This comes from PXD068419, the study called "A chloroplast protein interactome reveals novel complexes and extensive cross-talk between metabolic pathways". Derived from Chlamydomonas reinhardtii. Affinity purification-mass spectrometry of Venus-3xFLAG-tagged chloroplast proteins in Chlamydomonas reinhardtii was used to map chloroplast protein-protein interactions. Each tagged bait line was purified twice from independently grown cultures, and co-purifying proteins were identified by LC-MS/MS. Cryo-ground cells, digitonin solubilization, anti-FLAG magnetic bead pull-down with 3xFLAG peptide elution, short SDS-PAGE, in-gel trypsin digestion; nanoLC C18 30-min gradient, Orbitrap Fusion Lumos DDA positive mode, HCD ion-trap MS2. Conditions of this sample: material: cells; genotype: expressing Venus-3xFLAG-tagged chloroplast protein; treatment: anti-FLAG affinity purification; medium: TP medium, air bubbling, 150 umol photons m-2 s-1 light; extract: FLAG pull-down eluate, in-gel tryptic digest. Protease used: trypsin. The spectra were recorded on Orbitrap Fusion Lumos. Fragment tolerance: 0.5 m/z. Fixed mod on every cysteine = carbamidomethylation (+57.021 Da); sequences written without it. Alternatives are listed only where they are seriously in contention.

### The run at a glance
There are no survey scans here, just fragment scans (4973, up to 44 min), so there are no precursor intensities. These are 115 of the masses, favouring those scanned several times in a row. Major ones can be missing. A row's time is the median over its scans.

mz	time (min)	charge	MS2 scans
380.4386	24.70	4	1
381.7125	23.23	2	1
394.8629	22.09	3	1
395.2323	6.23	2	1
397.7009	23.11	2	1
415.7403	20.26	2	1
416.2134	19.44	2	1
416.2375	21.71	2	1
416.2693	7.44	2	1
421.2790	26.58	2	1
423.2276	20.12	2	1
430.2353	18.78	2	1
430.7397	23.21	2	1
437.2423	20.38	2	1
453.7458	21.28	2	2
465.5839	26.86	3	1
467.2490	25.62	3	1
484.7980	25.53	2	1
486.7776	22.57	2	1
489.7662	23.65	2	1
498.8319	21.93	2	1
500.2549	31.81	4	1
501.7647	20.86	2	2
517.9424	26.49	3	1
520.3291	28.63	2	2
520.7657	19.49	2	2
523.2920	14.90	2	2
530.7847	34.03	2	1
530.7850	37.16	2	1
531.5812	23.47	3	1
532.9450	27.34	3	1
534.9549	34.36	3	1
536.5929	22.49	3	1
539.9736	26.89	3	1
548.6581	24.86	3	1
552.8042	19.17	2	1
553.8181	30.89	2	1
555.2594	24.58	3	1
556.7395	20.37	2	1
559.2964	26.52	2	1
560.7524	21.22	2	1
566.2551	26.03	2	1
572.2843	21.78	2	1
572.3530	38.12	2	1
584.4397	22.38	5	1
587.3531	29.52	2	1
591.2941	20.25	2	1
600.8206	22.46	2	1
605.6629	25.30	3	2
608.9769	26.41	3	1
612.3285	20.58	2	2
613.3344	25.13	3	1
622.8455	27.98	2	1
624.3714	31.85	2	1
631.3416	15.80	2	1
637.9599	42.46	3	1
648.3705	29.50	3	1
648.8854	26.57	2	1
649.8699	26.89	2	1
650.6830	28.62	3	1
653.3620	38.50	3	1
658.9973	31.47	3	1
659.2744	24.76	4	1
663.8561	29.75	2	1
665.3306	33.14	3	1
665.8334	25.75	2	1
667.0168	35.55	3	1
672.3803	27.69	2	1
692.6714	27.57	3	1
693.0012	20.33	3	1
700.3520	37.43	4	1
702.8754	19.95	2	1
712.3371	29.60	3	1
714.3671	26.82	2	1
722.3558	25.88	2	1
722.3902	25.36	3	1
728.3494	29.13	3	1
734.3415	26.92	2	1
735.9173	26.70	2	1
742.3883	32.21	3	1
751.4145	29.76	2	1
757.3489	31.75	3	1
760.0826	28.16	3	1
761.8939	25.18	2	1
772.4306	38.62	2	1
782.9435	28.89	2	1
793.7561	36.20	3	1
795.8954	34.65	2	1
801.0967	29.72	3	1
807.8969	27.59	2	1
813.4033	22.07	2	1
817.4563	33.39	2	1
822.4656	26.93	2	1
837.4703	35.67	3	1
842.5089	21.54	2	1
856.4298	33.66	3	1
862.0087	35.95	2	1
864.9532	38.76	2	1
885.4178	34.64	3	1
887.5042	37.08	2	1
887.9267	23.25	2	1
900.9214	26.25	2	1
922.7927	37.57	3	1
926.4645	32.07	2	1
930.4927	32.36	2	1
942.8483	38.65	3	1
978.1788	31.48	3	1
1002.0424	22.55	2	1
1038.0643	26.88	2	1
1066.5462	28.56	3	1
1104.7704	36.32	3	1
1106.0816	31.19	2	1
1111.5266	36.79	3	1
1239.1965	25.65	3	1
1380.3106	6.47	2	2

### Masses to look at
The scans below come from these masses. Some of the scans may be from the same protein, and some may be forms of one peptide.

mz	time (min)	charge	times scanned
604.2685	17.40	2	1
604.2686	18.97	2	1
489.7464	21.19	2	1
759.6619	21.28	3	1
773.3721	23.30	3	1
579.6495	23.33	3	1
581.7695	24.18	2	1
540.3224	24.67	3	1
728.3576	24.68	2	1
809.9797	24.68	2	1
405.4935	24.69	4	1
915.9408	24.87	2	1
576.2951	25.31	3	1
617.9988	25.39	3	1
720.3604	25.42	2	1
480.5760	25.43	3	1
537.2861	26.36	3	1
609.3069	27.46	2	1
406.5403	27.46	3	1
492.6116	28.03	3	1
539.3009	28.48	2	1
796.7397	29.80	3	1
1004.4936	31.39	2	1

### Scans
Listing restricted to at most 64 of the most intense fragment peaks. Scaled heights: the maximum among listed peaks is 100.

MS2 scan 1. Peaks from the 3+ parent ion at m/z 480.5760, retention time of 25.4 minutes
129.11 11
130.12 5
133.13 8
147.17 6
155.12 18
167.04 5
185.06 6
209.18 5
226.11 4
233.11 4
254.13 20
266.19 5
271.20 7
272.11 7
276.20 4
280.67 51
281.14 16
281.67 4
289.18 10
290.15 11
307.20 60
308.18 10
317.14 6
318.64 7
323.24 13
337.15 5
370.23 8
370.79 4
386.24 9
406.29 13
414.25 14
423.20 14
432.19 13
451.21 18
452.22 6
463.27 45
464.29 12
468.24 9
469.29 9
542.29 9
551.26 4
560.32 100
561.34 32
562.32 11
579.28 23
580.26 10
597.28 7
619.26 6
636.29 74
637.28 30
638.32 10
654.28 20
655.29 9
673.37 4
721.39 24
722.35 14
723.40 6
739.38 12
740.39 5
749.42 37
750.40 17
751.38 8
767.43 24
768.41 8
Assignments: 129.11 y(1)-18, 147.17 y(1), 233.11 a(2), 280.67 y(5)^2, 289.18 y(2)-18, 307.20 y(2), 337.15 y(6)^2, 406.29 y(3), 451.21 b(4)-18, 452.22 b(4)-18 isotope, 463.27 y(4), 464.29 y(4) isotope, 469.29 b(4), 542.29 y(5)-18, 560.32 y(5), 561.34 y(5) isotope, 579.28 b(5)-18, 597.28 b(5), 636.29 b(6)-18, 637.28 b(6)-18 isotope, 654.28 b(6), 655.29 b(6) isotope, 673.37 y(6), 749.42 b(7)-18, 750.40 b(7)-18 isotope, 767.43 b(7), 768.41 b(7) isotope
Best match: EMAHQGLLPGVCK
Estimated confidence: secure

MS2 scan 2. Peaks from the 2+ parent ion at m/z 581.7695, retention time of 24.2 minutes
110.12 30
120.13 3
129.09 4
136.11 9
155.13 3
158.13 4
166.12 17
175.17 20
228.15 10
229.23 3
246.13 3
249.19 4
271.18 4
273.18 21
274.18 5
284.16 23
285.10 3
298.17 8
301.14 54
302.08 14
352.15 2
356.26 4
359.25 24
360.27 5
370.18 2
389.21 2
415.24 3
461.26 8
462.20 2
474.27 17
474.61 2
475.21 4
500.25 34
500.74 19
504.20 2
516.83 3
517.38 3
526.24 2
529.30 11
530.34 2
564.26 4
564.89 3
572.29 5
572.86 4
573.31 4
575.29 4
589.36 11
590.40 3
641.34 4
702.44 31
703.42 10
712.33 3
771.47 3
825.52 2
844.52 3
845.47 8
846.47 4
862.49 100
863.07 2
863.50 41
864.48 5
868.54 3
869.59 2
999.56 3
Assignments: 110.12 immonium H, 158.13 y(1)-17, 175.17 y(1), 271.18 y(2)-17, 273.18 a(2), 284.16 b(2)-17, 301.14 b(2), 359.25 y(3), 360.27 y(3) isotope, 461.26 b(3), 462.20 b(3) isotope, 474.27 y(4), 500.25 y(8)^2, 572.29 y(5)-17, 572.86 parent-18^2, 589.36 y(5), 590.40 y(5) isotope, 702.44 y(6), 703.42 y(6) isotope, 844.52 y(7)-18, 845.47 y(7)-17, 846.47 y(7)-17 isotope, 862.49 y(7), 999.56 y(8)
Best match: YHCLDDALR
Estimated confidence: secure

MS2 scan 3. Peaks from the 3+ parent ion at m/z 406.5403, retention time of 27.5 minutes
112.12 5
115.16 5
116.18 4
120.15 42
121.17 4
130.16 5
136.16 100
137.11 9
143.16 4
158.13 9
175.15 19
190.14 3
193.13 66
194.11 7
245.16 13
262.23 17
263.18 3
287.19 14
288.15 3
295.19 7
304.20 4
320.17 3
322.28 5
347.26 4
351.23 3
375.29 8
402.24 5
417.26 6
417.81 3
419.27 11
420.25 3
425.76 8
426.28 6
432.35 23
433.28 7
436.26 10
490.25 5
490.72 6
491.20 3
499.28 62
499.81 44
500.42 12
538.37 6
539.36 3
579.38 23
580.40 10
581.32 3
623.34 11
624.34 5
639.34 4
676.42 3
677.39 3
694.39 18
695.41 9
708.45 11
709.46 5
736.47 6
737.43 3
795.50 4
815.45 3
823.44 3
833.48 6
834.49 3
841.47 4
Assignments: 120.15 immonium F, 136.16 immonium Y, 158.13 y(1)-17, 175.15 y(1), 193.13 a(2), 245.16 y(2)-17, 262.23 y(2), 320.17 b(5)^2, 375.29 y(3), 425.76 y(7)^2, 432.35 y(4), 433.28 y(4) isotope, 499.28 y(8)^2, 579.38 y(5), 580.40 y(5) isotope, 639.34 b(5), 676.42 y(6)-18, 694.39 y(6), 695.41 y(6) isotope
Best match: GYFRDFGLSR
Estimated confidence: secure

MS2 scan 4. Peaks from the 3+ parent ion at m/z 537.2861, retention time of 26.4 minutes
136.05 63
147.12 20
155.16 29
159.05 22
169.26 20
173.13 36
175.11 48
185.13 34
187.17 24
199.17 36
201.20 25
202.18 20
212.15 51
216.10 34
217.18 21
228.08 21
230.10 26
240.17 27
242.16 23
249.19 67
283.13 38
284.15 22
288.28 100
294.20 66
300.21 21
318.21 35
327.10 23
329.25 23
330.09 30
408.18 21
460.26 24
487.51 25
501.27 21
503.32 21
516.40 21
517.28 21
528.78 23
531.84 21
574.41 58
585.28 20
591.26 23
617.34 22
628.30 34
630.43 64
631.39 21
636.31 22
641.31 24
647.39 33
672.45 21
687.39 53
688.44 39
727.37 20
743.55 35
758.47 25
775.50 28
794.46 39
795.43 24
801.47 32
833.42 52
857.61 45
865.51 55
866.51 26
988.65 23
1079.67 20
Assignments: 147.12 y(1), 212.15 b(3)-18, 230.10 b(3), 294.20 y(2), 329.25 b(4), 503.32 a(6), 591.26 y(11)^2, 628.30 b(7)-18, 636.31 y(5), 641.31 y(12)^2, 727.37 b(8)-18, 794.46 y(7), 795.43 y(7) isotope, 865.51 y(8), 866.51 y(8) isotope, 1079.67 y(10)
Best match: AGTVTTDVAGTVKDFK
Estimated confidence: secure

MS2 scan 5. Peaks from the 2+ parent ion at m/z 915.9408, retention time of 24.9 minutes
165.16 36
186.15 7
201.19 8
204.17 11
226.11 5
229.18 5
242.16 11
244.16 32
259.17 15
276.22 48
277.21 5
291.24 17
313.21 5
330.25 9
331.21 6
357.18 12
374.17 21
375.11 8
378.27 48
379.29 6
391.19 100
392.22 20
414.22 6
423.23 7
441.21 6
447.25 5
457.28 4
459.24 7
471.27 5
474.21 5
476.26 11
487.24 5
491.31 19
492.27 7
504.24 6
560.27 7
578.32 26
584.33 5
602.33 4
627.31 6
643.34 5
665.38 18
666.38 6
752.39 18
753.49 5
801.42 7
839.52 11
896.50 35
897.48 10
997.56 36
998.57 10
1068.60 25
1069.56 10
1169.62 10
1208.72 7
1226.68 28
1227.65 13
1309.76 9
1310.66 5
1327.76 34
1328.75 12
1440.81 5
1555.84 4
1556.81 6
Assignments: 186.15 y(2)-18, 204.17 y(2), 259.17 b(2)-17, 276.22 b(2), 291.24 y(3), 374.17 b(3)-17, 378.27 y(4), 379.29 y(4) isotope, 391.19 b(3), 392.22 b(3) isotope, 476.26 a(4), 487.24 b(4)-17, 491.31 y(5), 492.27 y(5) isotope, 504.24 b(4), 578.32 y(6), 665.38 y(7), 666.38 y(7) isotope, 752.39 y(8), 753.49 y(8) isotope, 839.52 y(9), 896.50 y(10), 897.48 y(10) isotope, 997.56 y(11), 998.57 y(11) isotope, 1068.60 y(12), 1069.56 y(12) isotope, 1169.62 y(13), 1208.72 y(14)-18, 1226.68 y(14), 1227.65 y(14) isotope, 1309.76 y(15)-18, 1327.76 y(15), 1328.75 y(15) isotope, 1440.81 y(16), 1555.84 y(17)
Best match: FQDITGTATGSSSSISSGK
Estimated confidence: secure

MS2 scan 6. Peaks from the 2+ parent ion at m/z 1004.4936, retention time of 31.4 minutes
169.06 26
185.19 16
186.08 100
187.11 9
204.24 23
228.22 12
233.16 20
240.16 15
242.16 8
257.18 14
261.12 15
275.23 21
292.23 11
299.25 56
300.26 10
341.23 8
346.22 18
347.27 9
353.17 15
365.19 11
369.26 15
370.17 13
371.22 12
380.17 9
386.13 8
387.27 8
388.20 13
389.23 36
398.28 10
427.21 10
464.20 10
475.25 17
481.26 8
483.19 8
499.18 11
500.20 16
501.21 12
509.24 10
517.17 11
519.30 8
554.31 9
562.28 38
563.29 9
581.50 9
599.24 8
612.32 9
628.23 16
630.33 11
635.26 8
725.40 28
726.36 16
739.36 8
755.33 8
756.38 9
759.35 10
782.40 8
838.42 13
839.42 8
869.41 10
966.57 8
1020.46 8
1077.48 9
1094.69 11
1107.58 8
Assignments: 169.06 b(2)-17, 186.08 b(2), 204.24 y(2), 257.18 y(3)-18, 275.23 y(3), 299.25 b(3), 346.22 y(4), 380.17 b(4)-18, 398.28 b(4), 475.25 y(5), 509.24 b(5)-17, 562.28 y(6), 563.29 y(6) isotope, 725.40 y(7), 726.36 y(7) isotope, 755.33 a(7), 838.42 y(8), 839.42 y(8) isotope, 966.57 y(9), 1077.48 y(10)-17, 1094.69 y(10)
Best match: GQLVQQEMQQLYSEAAGK
Estimated confidence: secure

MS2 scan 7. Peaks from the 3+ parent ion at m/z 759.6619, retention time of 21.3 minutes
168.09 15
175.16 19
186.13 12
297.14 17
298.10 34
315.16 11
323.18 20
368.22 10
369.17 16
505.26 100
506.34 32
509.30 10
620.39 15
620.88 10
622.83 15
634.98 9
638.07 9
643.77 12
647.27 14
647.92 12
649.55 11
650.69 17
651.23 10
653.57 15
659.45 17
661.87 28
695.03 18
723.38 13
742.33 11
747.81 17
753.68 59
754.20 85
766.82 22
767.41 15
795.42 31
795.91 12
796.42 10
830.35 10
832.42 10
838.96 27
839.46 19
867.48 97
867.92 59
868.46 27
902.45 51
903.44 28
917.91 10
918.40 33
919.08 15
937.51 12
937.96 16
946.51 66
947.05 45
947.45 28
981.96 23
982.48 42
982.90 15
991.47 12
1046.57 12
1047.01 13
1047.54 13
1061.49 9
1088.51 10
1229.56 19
Assignments: 168.09 b(2)-18, 175.16 y(1), 186.13 b(2), 297.14 b(3)-18, 298.10 b(3)-17, 315.16 b(3), 368.22 b(4)-18, 369.17 b(4)-17, 505.26 y(5), 506.34 y(5) isotope, 509.30 y(11)^2, 620.39 y(6), 622.83 y(13)^2, 651.23 y(14)^2, 695.03 y(15)^2, 723.38 y(16)^2, 753.68 parent-18^3, 766.82 y(17)^2, 795.42 y(18)^2, 832.42 b(10), 838.96 y(19)^2, 867.48 y(20)^2, 902.45 y(10), 903.44 y(10) isotope, 917.91 y(21)^2, 946.51 y(22)^2, 981.96 y(23)^2, 1046.57 y(24)^2, 1088.51 y(12)
Best match: QGEAGTGSGSGSGRADGGPADGSGER
Estimated confidence: secure

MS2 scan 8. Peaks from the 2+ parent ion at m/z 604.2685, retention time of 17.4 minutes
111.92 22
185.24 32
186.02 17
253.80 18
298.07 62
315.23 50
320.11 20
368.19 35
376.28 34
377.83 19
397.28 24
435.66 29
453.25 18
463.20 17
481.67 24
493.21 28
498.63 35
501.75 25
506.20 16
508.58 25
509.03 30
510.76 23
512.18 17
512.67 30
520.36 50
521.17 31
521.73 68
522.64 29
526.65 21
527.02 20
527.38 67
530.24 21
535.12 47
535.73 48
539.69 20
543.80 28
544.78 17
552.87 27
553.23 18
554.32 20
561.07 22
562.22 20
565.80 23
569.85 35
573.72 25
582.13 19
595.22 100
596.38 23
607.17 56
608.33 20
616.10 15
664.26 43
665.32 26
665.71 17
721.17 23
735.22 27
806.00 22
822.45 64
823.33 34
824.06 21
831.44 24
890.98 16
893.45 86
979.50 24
Assignments: 298.07 b(3)-17, 315.23 b(3), 368.19 b(4)-18, 376.28 y(4), 463.20 y(5), 520.36 y(6), 595.22 parent-18^2, 607.17 y(7), 608.33 y(7) isotope, 664.26 y(8), 822.45 y(10), 823.33 y(10) isotope, 893.45 y(11)
Best match: QGEAGTGSGSGSGR
Estimated confidence: secure

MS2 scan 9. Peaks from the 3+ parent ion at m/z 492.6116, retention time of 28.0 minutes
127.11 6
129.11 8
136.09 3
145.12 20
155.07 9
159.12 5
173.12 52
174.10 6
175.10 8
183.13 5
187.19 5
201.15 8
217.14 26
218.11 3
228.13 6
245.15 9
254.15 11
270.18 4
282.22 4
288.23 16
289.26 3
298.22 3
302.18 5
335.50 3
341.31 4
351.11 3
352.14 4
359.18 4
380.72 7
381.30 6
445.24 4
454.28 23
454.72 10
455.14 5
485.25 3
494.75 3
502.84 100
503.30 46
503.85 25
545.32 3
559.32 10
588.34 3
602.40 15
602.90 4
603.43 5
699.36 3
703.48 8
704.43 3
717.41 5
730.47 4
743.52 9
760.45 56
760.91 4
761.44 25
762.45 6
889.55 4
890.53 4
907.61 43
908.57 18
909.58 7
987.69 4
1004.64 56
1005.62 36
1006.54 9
Assignments: 145.12 a(2), 155.07 b(2)-18, 173.12 b(2), 175.10 y(1), 254.15 b(3)-18, 270.18 y(2)-18, 288.23 y(2), 359.18 b(4), 380.72 y(7)^2, 454.72 y(8)^2, 502.84 y(9)^2, 545.32 y(4), 559.32 y(10)^2, 602.40 y(5), 602.90 y(11)^2, 703.48 y(6), 704.43 y(6) isotope, 743.52 y(7)-17, 760.45 y(7), 889.55 y(8)-18, 907.61 y(8), 908.57 y(8) isotope, 1004.64 y(9), 1005.62 y(9) isotope
Best match: ATVSLPFGTGKELR
Estimated confidence: secure

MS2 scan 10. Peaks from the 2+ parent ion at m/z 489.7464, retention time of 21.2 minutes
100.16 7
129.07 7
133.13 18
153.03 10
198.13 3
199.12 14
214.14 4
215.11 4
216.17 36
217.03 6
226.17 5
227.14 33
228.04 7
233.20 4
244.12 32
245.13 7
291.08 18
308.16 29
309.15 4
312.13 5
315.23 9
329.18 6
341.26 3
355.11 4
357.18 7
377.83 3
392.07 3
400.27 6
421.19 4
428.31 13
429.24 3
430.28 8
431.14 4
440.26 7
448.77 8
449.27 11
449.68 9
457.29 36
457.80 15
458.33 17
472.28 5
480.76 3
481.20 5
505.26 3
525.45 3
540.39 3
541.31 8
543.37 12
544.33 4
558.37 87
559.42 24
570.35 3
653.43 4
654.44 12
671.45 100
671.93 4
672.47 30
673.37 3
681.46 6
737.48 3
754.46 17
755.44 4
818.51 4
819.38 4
Assignments: 133.13 a(1), 226.17 y(2)-18, 227.14 y(2)-17, 244.12 y(2), 291.08 b(2)-17, 308.16 b(2), 400.27 y(3), 421.19 b(3), 440.26 y(4)-17, 457.29 y(4), 480.76 parent-18^2, 540.39 y(5)-18, 541.31 y(5)-17, 558.37 y(5), 559.42 y(5) isotope, 653.43 y(6)-18, 654.44 y(6)-17, 671.45 y(6), 818.51 y(7)
Best match: CM[+15.9949]ITGRPK
Estimated confidence: secure

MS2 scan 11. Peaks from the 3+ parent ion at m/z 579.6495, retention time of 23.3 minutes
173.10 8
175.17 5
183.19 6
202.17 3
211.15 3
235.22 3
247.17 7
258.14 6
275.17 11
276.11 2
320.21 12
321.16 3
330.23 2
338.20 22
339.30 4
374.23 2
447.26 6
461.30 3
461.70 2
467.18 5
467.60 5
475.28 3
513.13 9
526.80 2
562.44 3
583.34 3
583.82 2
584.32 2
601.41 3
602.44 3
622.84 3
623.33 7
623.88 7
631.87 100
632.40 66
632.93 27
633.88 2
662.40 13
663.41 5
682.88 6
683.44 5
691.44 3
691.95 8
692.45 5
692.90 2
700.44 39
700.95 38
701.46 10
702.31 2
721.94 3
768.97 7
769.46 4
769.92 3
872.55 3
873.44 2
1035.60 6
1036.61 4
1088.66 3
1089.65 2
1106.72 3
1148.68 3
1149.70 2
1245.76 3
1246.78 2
Assignments: 173.10 a(2), 175.17 y(1), 183.19 b(2)-18, 320.21 b(3)-18, 338.20 b(3), 475.28 b(4), 513.13 y(12)^3, 526.80 y(8)^2, 583.34 y(9)^2, 631.87 y(10)^2, 662.40 y(5), 663.41 y(5) isotope, 700.44 y(11)^2, 768.97 y(12)^2
Best match: SLHHPLYARPLYNR
Estimated confidence: secure

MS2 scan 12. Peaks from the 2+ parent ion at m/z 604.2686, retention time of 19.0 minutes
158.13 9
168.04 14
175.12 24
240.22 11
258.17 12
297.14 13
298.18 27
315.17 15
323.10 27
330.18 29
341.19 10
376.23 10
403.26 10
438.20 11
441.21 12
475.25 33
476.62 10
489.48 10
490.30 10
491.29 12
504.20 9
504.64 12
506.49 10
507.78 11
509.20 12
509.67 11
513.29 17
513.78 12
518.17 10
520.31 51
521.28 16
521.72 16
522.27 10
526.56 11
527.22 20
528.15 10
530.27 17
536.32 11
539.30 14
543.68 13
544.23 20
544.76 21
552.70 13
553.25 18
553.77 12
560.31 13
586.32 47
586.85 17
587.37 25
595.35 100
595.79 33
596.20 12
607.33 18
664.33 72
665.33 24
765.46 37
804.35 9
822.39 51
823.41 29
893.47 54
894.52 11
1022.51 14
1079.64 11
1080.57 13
The same precursor as scan 8, but 2 min later. Recurring here: scan 8's b(3), y(4), y(6), y(7), y(8), y(10) and y(11).
Assignments: 158.13 a(2) or y(1)-17, 168.04 b(2)-18, 175.12 y(1), 297.14 b(3)-18, 298.18 b(3)-17, 315.17 b(3), 376.23 y(4), 520.31 y(6), 521.28 y(6) isotope, 527.22 b(6)-17, 544.23 b(6), 595.35 parent-18^2, 607.33 y(7), 664.33 y(8), 665.33 y(8) isotope, 765.46 y(9), 804.35 y(10)-18 or a(10), 822.39 y(10), 823.41 y(10) isotope, 893.47 y(11), 894.52 y(11) isotope, 1022.51 y(12), 1079.64 y(13)
Best match: QGEAGTGSGSGSGR
Estimated confidence: secure

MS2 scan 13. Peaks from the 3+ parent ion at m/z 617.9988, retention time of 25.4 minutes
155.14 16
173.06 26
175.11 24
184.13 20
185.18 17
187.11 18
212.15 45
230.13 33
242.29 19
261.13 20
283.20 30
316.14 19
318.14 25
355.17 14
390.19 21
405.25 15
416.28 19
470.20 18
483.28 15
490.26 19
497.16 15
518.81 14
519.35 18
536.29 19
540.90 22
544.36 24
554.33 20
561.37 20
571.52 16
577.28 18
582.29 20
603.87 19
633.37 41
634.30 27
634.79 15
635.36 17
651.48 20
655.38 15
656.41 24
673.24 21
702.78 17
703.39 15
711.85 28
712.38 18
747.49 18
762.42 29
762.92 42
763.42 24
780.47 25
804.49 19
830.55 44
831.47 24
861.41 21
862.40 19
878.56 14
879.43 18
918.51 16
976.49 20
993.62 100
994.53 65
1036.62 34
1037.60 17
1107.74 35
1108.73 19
Compared with scan 4, this peptide measures about 242.14 Da heavier. Recurring here: that scan's b(3). Shifted by that mass, divided by the ion's charge: scan 4's y(2) to 536.29 (y(5) here), y(5) to 878.56 (y(8) here), y(7) to 1036.62 (y(10) here), y(8) to 1107.74 (y(11) here), y(11)^2 to 711.85 (y(14)^2 here).
Assignments: 187.11 y(2)-17, 212.15 b(3)-18, 230.13 b(3), 261.13 y(3), 490.26 y(9)^2, 518.81 y(10)^2, 536.29 y(5), 554.33 y(11)^2, 603.87 y(12)^2, 633.37 y(6)-18, 651.48 y(6), 711.85 y(14)^2, 762.42 y(15)^2 or y(7)-17, 878.56 y(8), 1036.62 y(10), 1037.60 y(10) isotope, 1107.74 y(11), 1108.73 y(11) isotope
Best match: AGTVTTDVAGTVKDFKGGK
Estimated confidence: secure

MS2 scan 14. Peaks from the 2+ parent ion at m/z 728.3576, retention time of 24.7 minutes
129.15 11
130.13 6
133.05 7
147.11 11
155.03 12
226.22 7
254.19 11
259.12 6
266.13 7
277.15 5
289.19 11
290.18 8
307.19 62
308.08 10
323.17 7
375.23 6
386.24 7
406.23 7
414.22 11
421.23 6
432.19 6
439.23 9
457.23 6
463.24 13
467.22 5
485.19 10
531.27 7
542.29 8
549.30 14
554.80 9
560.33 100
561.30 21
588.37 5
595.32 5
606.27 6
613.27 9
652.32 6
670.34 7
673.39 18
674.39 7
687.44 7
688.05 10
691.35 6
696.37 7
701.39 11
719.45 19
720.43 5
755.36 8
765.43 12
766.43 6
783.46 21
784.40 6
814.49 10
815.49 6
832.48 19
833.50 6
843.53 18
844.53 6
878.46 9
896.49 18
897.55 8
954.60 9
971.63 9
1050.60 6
Relative to scan 1, this peptide measures about 15.99 Da heavier. The peaks in common include scan 1's y(1), y(2), y(3), y(4), y(5) and y(6). Moved by the same mass: scan 1's b(4) to 485.19, b(5) to 613.27, b(6) to 670.34, b(7) to 783.46.
Assignments: 129.15 y(1)-18, 147.11 y(1), 259.12 b(2)-18, 277.15 b(2), 289.19 y(2)-18, 307.19 y(2), 406.23 y(3), 457.23 a(4), 463.24 y(4), 467.22 b(4)-18, 485.19 b(4), 542.29 y(5)-18, 554.80 y(10)^2, 560.33 y(5), 561.30 y(5) isotope, 595.32 b(5)-18, 613.27 b(5), 652.32 b(6)-18, 670.34 b(6), 673.39 y(6), 674.39 y(6) isotope, 719.45 parent-18^2, 755.36 a(7), 765.43 b(7)-18, 783.46 b(7), 784.40 b(7) isotope, 843.53 y(8), 844.53 y(8) isotope, 878.46 b(8)-18, 896.49 b(8), 897.55 b(8) isotope, 954.60 y(9)-17, 971.63 y(9), 1050.60 b(10)
Best match: EM[+15.9949]AHQGLLPGVCK
Estimated confidence: secure

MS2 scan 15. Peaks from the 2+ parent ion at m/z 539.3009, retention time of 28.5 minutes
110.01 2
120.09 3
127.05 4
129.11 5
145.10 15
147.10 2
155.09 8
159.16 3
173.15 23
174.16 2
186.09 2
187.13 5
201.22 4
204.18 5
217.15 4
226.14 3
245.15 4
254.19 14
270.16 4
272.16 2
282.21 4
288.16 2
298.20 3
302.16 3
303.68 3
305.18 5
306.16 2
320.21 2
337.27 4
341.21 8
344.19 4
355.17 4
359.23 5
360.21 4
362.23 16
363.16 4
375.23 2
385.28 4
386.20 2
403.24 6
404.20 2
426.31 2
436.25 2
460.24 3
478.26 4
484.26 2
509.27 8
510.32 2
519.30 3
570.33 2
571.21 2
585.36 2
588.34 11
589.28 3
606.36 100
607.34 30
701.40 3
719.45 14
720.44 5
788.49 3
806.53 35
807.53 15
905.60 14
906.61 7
Relative to scan 9, this peptide measures about 398.23 Da lighter. Shared peaks include scan 9's b(2) and b(4). Shifted by that mass: that scan's y(4) to 147.10 (y(1) here), y(5) to 204.18 (y(2) here), y(6) to 305.18 (y(3) here), y(7) to 362.23 (y(4) here), y(8) to 509.27 (y(5) here).
Assignments: 120.09 immonium F, 129.11 y(1)-18, 145.10 a(2), 147.10 y(1), 155.09 b(2)-18, 173.15 b(2), 186.09 y(2)-18, 187.13 y(2)-17, 204.18 y(2), 254.19 b(3)-18, 272.16 b(3), 288.16 y(3)-17, 303.68 y(6)^2, 305.18 y(3), 341.21 b(4)-18, 344.19 y(4)-18, 359.23 b(4), 362.23 y(4), 363.16 y(4) isotope, 509.27 y(5), 510.32 y(5) isotope, 588.34 y(6)-18, 606.36 y(6), 607.34 y(6) isotope, 701.40 y(7)-18, 719.45 y(7), 720.44 y(7) isotope, 788.49 y(8)-18, 806.53 y(8), 807.53 y(8) isotope, 905.60 y(9), 906.61 y(9) isotope
Best match: ATVSLPFGTGK
Estimated confidence: secure

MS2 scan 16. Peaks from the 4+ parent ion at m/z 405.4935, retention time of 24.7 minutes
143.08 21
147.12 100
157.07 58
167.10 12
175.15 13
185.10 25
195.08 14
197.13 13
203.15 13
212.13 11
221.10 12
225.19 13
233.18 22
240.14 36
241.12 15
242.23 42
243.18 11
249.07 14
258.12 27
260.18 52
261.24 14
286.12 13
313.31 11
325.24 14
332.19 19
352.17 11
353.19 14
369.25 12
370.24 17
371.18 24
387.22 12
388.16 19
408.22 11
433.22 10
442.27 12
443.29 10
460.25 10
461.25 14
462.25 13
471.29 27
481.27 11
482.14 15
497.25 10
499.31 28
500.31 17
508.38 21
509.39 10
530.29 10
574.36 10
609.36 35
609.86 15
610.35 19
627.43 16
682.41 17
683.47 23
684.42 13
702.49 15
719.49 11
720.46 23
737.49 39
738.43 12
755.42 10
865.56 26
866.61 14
Assignments: 143.08 b(2), 147.12 y(1), 242.23 y(2)-18, 260.18 y(2), 508.38 y(4), 609.36 y(5), 682.41 y(11)^2, 737.49 y(6), 738.43 y(6) isotope, 865.56 y(7), 866.61 y(7) isotope
Best match: AALKEQIKQTTFLK
Estimated confidence: secure

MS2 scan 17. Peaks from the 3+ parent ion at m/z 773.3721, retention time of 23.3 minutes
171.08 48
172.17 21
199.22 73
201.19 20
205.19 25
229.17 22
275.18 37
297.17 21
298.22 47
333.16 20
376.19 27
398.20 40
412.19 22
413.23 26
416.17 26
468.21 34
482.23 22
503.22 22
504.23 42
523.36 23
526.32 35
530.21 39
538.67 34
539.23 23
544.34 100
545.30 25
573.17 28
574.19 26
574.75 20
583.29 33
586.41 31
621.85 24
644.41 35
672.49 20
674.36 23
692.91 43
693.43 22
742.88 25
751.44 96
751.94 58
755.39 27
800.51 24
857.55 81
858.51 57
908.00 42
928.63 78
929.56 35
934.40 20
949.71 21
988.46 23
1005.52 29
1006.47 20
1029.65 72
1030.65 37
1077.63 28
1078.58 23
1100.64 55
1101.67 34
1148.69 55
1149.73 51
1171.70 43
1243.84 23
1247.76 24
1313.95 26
Assignments: 205.19 b(2), 275.18 y(2), 376.19 b(4), 503.22 b(10)^2, 504.23 b(5), 544.34 y(5), 545.30 y(5) isotope, 586.41 y(13)^2, 621.85 y(14)^2, 672.49 y(6), 692.91 y(16)^2, 800.51 y(8), 857.55 y(9), 858.51 y(9) isotope, 908.00 y(20)^2, 928.63 y(10), 929.56 y(10) isotope, 934.40 b(9), 988.46 b(10)-17, 1005.52 b(10), 1006.47 b(10) isotope, 1029.65 y(11), 1030.65 y(11) isotope, 1100.64 y(12), 1101.67 y(12) isotope, 1171.70 y(13)
Best match: FGGNQADDEAAAAATAGGAKPGDKK
Estimated confidence: secure

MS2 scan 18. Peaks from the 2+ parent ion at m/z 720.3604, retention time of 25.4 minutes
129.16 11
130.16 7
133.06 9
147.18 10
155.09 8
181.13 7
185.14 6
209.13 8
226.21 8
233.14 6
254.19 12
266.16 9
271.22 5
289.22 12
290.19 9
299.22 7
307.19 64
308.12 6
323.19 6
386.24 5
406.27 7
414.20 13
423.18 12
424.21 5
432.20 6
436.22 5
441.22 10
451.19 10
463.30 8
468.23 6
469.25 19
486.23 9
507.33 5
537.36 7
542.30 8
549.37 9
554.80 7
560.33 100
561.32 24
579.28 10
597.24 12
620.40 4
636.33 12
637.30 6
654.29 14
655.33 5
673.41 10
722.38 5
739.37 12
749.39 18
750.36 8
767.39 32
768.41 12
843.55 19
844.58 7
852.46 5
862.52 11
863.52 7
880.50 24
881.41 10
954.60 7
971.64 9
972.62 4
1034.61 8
The same neutral mass as scan 1, at another charge and at about the same time. Recurring here: scan 1's b(6), b(7), y(1), y(2), y(3), y(4), y(5) and y(6).
Assignments: 129.16 y(1)-18, 147.18 y(1), 233.14 a(2), 289.22 y(2)-18, 307.19 y(2), 406.27 y(3), 441.22 a(4), 451.19 b(4)-18, 463.30 y(4), 469.25 b(4), 486.23 y(9)^2, 542.30 y(5)-18, 554.80 y(10)^2, 560.33 y(5), 561.32 y(5) isotope, 579.28 b(5)-18, 597.24 b(5), 636.33 b(6)-18, 654.29 b(6), 655.33 b(6) isotope, 673.41 y(6), 739.37 a(7), 749.39 b(7)-18, 767.39 b(7), 768.41 b(7) isotope, 843.55 y(8), 844.58 y(8) isotope, 852.46 a(8), 862.52 b(8)-18, 880.50 b(8), 881.41 b(8) isotope, 954.60 y(9)-17, 971.64 y(9), 972.62 y(9) isotope, 1034.61 b(10)
Best match: EMAHQGLLPGVCK
Estimated confidence: secure

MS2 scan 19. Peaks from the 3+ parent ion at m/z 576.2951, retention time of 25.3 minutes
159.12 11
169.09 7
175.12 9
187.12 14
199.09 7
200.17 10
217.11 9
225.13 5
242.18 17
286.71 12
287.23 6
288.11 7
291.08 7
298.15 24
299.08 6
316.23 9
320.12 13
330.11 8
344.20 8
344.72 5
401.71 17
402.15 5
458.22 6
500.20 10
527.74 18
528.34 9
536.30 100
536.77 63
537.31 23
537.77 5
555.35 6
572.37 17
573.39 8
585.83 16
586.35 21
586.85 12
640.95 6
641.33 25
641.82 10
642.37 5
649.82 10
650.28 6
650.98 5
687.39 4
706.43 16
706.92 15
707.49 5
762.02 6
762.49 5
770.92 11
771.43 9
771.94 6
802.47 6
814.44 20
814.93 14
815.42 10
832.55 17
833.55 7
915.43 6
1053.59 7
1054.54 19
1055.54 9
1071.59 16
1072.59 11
Assignments: 159.12 a(2), 169.09 b(2)-18, 175.12 y(1), 187.12 b(2), 286.71 y(4)^2, 298.15 b(3)-18, 316.23 b(3), 344.20 y(5)^2, 401.71 y(6)^2, 536.30 y(9)^2, 555.35 y(4)-17, 572.37 y(4), 573.39 y(4) isotope, 585.83 y(10)^2, 640.95 y(11)-18^2, 649.82 y(11)^2, 687.39 y(5), 706.43 y(12)^2, 762.02 y(13)-18^2, 770.92 y(13)^2, 802.47 y(6), 814.44 y(14)^2, 1053.59 y(9)-18, 1054.54 y(9)-17, 1055.54 y(9)-17 isotope, 1071.59 y(9), 1072.59 y(9) isotope
Best match: VSELQVPGDDDQRLR
Estimated confidence: secure

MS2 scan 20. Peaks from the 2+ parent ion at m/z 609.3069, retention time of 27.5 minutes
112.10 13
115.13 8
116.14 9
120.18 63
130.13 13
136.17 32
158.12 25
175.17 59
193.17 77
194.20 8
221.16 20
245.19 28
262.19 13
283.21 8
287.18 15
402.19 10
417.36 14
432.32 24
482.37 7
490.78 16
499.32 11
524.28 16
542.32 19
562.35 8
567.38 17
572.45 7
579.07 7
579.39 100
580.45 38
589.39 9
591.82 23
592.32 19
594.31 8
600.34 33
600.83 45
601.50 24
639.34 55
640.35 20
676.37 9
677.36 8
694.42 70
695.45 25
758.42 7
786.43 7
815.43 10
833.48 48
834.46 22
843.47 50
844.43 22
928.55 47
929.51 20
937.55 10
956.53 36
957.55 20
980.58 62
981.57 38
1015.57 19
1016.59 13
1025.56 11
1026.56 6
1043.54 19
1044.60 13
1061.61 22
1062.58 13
The same neutral mass as scan 3, at another charge and at about the same time. Shared peaks include scan 3's b(5), y(1), y(2), y(4), y(5), y(6) and y(8)^2.
Assignments: 120.18 immonium F, 136.17 immonium Y, 158.12 y(1)-17, 175.17 y(1), 193.17 a(2), 221.16 b(2), 245.19 y(2)-17, 262.19 y(2), 432.32 y(4), 499.32 y(8)^2, 524.28 b(4), 562.35 y(5)-17, 579.39 y(5), 580.45 y(5) isotope, 600.34 parent-18^2, 639.34 b(5), 640.35 b(5) isotope, 676.37 y(6)-18, 694.42 y(6), 695.45 y(6) isotope, 758.42 a(6), 786.43 b(6), 815.43 a(7), 843.47 b(7), 844.43 b(7) isotope, 956.53 b(8), 957.55 b(8) isotope, 980.58 y(8)-17, 981.57 y(8)-17 isotope, 1015.57 a(9), 1025.56 b(9)-18, 1043.54 b(9), 1044.60 b(9) isotope
Best match: GYFRDFGLSR
Estimated confidence: secure

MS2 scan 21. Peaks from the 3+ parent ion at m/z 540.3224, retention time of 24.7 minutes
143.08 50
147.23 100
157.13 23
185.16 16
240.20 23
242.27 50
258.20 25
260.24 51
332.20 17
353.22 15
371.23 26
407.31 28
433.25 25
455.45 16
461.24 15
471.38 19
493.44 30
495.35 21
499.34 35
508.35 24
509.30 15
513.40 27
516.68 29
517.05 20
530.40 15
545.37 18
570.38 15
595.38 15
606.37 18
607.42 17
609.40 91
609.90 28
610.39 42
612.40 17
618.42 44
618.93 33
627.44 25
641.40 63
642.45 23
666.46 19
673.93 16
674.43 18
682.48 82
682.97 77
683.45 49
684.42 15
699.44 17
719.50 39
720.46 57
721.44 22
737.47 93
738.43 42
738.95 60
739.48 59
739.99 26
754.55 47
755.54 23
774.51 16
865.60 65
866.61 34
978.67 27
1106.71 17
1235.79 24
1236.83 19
The same neutral mass as scan 16, at another charge and at about the same time. The peaks in common include that scan's b(2), y(1), y(2), y(4), y(5), y(6), y(7) and y(11)^2.
Assignments: 143.08 b(2), 147.23 y(1), 242.27 y(2)-18, 260.24 y(2), 407.31 y(3), 455.45 y(11)^3, 495.35 b(5)-18, 508.35 y(4), 513.40 b(5), 609.40 y(5), 618.42 y(10)^2, 641.40 b(6), 642.45 b(6) isotope, 682.48 y(11)^2, 719.50 y(6)-18, 720.46 y(6)-17, 721.44 y(6)-17 isotope, 737.47 y(6), 738.43 y(6) isotope, 738.95 y(12)^2, 754.55 b(7), 755.54 b(7) isotope, 774.51 y(13)^2, 865.60 y(7), 866.61 y(7) isotope, 978.67 y(8), 1106.71 y(9), 1235.79 y(10), 1236.83 y(10) isotope
Best match: AALKEQIKQTTFLK
Estimated confidence: secure

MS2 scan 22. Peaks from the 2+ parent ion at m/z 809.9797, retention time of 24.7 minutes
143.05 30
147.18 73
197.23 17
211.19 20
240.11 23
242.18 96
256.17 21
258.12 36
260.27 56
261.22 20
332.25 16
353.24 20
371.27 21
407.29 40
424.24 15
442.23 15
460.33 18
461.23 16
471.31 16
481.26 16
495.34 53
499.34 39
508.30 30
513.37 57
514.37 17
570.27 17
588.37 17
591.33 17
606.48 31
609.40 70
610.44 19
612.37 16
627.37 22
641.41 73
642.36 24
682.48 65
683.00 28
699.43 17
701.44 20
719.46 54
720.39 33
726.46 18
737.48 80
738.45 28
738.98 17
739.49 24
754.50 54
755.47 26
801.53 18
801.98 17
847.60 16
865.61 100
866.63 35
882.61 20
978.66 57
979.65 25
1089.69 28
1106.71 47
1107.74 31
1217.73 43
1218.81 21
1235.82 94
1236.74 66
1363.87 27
The same neutral mass as scan 16, at another charge and at about the same time. Shared peaks include scan 16's b(2), y(1), y(2), y(4), y(5), y(6), y(7) and y(11)^2.
Assignments: 143.05 b(2), 147.18 y(1), 242.18 y(2)-18, 256.17 b(3), 260.27 y(2), 407.29 y(3), 495.34 b(5)-18, 508.30 y(4), 513.37 b(5), 514.37 b(5) isotope, 591.33 y(5)-18, 609.40 y(5), 610.44 y(5) isotope, 641.41 b(6), 642.36 b(6) isotope, 682.48 y(11)^2, 719.46 y(6)-18, 720.39 y(6)-18 isotope, 726.46 a(7), 737.48 y(6), 738.45 y(6) isotope, 738.98 y(12)^2, 754.50 b(7), 755.47 b(7) isotope, 847.60 y(7)-18, 865.61 y(7), 866.63 y(7) isotope, 882.61 b(8), 978.66 y(8), 979.65 y(8) isotope, 1089.69 y(9)-17, 1106.71 y(9), 1107.74 y(9) isotope, 1235.82 y(10), 1236.74 y(10) isotope, 1363.87 y(11)
Best match: AALKEQIKQTTFLK
Estimated confidence: secure

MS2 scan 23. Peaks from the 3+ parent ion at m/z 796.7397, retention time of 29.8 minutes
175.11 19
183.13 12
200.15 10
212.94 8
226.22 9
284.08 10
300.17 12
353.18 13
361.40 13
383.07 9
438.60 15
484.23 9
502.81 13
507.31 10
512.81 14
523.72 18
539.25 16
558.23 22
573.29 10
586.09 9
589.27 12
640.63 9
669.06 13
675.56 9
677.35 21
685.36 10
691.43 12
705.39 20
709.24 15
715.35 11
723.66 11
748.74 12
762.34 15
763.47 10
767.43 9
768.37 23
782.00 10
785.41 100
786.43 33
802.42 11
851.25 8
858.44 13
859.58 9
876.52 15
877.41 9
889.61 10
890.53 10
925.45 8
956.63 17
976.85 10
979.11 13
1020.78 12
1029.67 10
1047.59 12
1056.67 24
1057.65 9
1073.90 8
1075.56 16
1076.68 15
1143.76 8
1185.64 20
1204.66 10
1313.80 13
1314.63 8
Assignments: 175.11 y(1), 226.22 b(2)-18, 284.08 b(3)-17, 353.18 b(7)^2, 361.40 y(2), 502.81 b(10)^2, 558.23 b(6), 589.27 y(4), 705.39 b(7), 762.34 b(8), 767.43 y(6)-18, 785.41 y(6), 786.43 y(6) isotope, 802.42 b(16)^2, 851.25 b(17)^2, 858.44 b(9)-18, 876.52 b(9), 877.41 b(9) isotope, 1056.67 y(9), 1057.65 y(9) isotope, 1075.56 b(11), 1185.64 y(10), 1313.80 y(11), 1314.63 y(11) isotope
Best match: SRGTGVFGNQAQETGIPVEVWR
Estimated confidence: secure

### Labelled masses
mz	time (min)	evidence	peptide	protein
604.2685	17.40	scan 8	QGEAGTGSGSGSGR	VOC domain-containing protein (A0A2K3DEY0)
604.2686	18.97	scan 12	QGEAGTGSGSGSGR	VOC domain-containing protein (A0A2K3DEY0)
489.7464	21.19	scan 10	CM[+15.9949]ITGRPK	rps14
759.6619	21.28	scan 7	QGEAGTGSGSGSGRADGGPADGSGER	VOC domain-containing protein (A0A2K3DEY0)
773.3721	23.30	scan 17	FGGNQADDEAAAAATAGGAKPGDKK	methionine--tRNA ligase (A0A2K3E124)
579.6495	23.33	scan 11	SLHHPLYARPLYNR	VOC domain-containing protein (A0A2K3DEY0)
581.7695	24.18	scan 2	YHCLDDALR	VOC domain-containing protein (A0A2K3DEY0)
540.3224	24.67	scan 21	AALKEQIKQTTFLK	rps14
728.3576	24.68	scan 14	EM[+15.9949]AHQGLLPGVCK	rps14
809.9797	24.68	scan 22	AALKEQIKQTTFLK	rps14
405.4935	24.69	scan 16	AALKEQIKQTTFLK	rps14
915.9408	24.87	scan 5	FQDITGTATGSSSSISSGK	VOC domain-containing protein (A0A2K3DEY0)
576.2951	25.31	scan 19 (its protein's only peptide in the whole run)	VSELQVPGDDDQRLR	Bifunctional lysine-specific demethylase and histidyl-hydroxylase (A0A2K3DLP9) (rests on one peptide)
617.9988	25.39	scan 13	AGTVTTDVAGTVKDFKGGK	Ribosomal protein (A8I8Z4)
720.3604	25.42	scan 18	EMAHQGLLPGVCK	rps14
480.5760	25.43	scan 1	EMAHQGLLPGVCK	rps14
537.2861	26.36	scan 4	AGTVTTDVAGTVKDFK	Ribosomal protein (A8I8Z4)
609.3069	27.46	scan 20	GYFRDFGLSR	rps14
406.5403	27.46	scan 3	GYFRDFGLSR	rps14
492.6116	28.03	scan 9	ATVSLPFGTGKELR	Ribosomal protein (A8I8Z4)
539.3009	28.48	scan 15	ATVSLPFGTGK	Ribosomal protein (A8I8Z4)
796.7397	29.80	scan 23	SRGTGVFGNQAQETGIPVEVWR	methionine--tRNA ligase (A0A2K3E124)
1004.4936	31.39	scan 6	GQLVQQEMQQLYSEAAGK	methionine--tRNA ligase (A0A2K3E124)

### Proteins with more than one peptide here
- Scans 1, 3, 10, 14, 16, 18, 20, 21 and 22: 4 peptides of Small ribosomal subunit protein uS14c (rps14, Q9GGE2). These scans cover residues 25-38, 63-80 and 85-97 of its 100 residues.
- Scans 2, 5, 7, 8, 11 and 12: 5 peptides of VOC domain-containing protein (CHLRE_09g400293v5, A0A2K3DEY0). These scans cover residues 404-412, 418-462 and 473-486 of its 491 residues.
- Scans 4, 9, 13 and 15: 4 peptides of Ribosomal protein (CHLRE_02g088900v5, A8I8Z4). These scans cover residues 121-134 and 202-220 of its 297 residues.
- Scans 6, 17 and 23: 3 peptides of methionine--tRNA ligase (CHLRE_02g087950v5, A0A2K3E124). These scans cover residues 313-330, 533-554 and 759-783 of its 976 residues.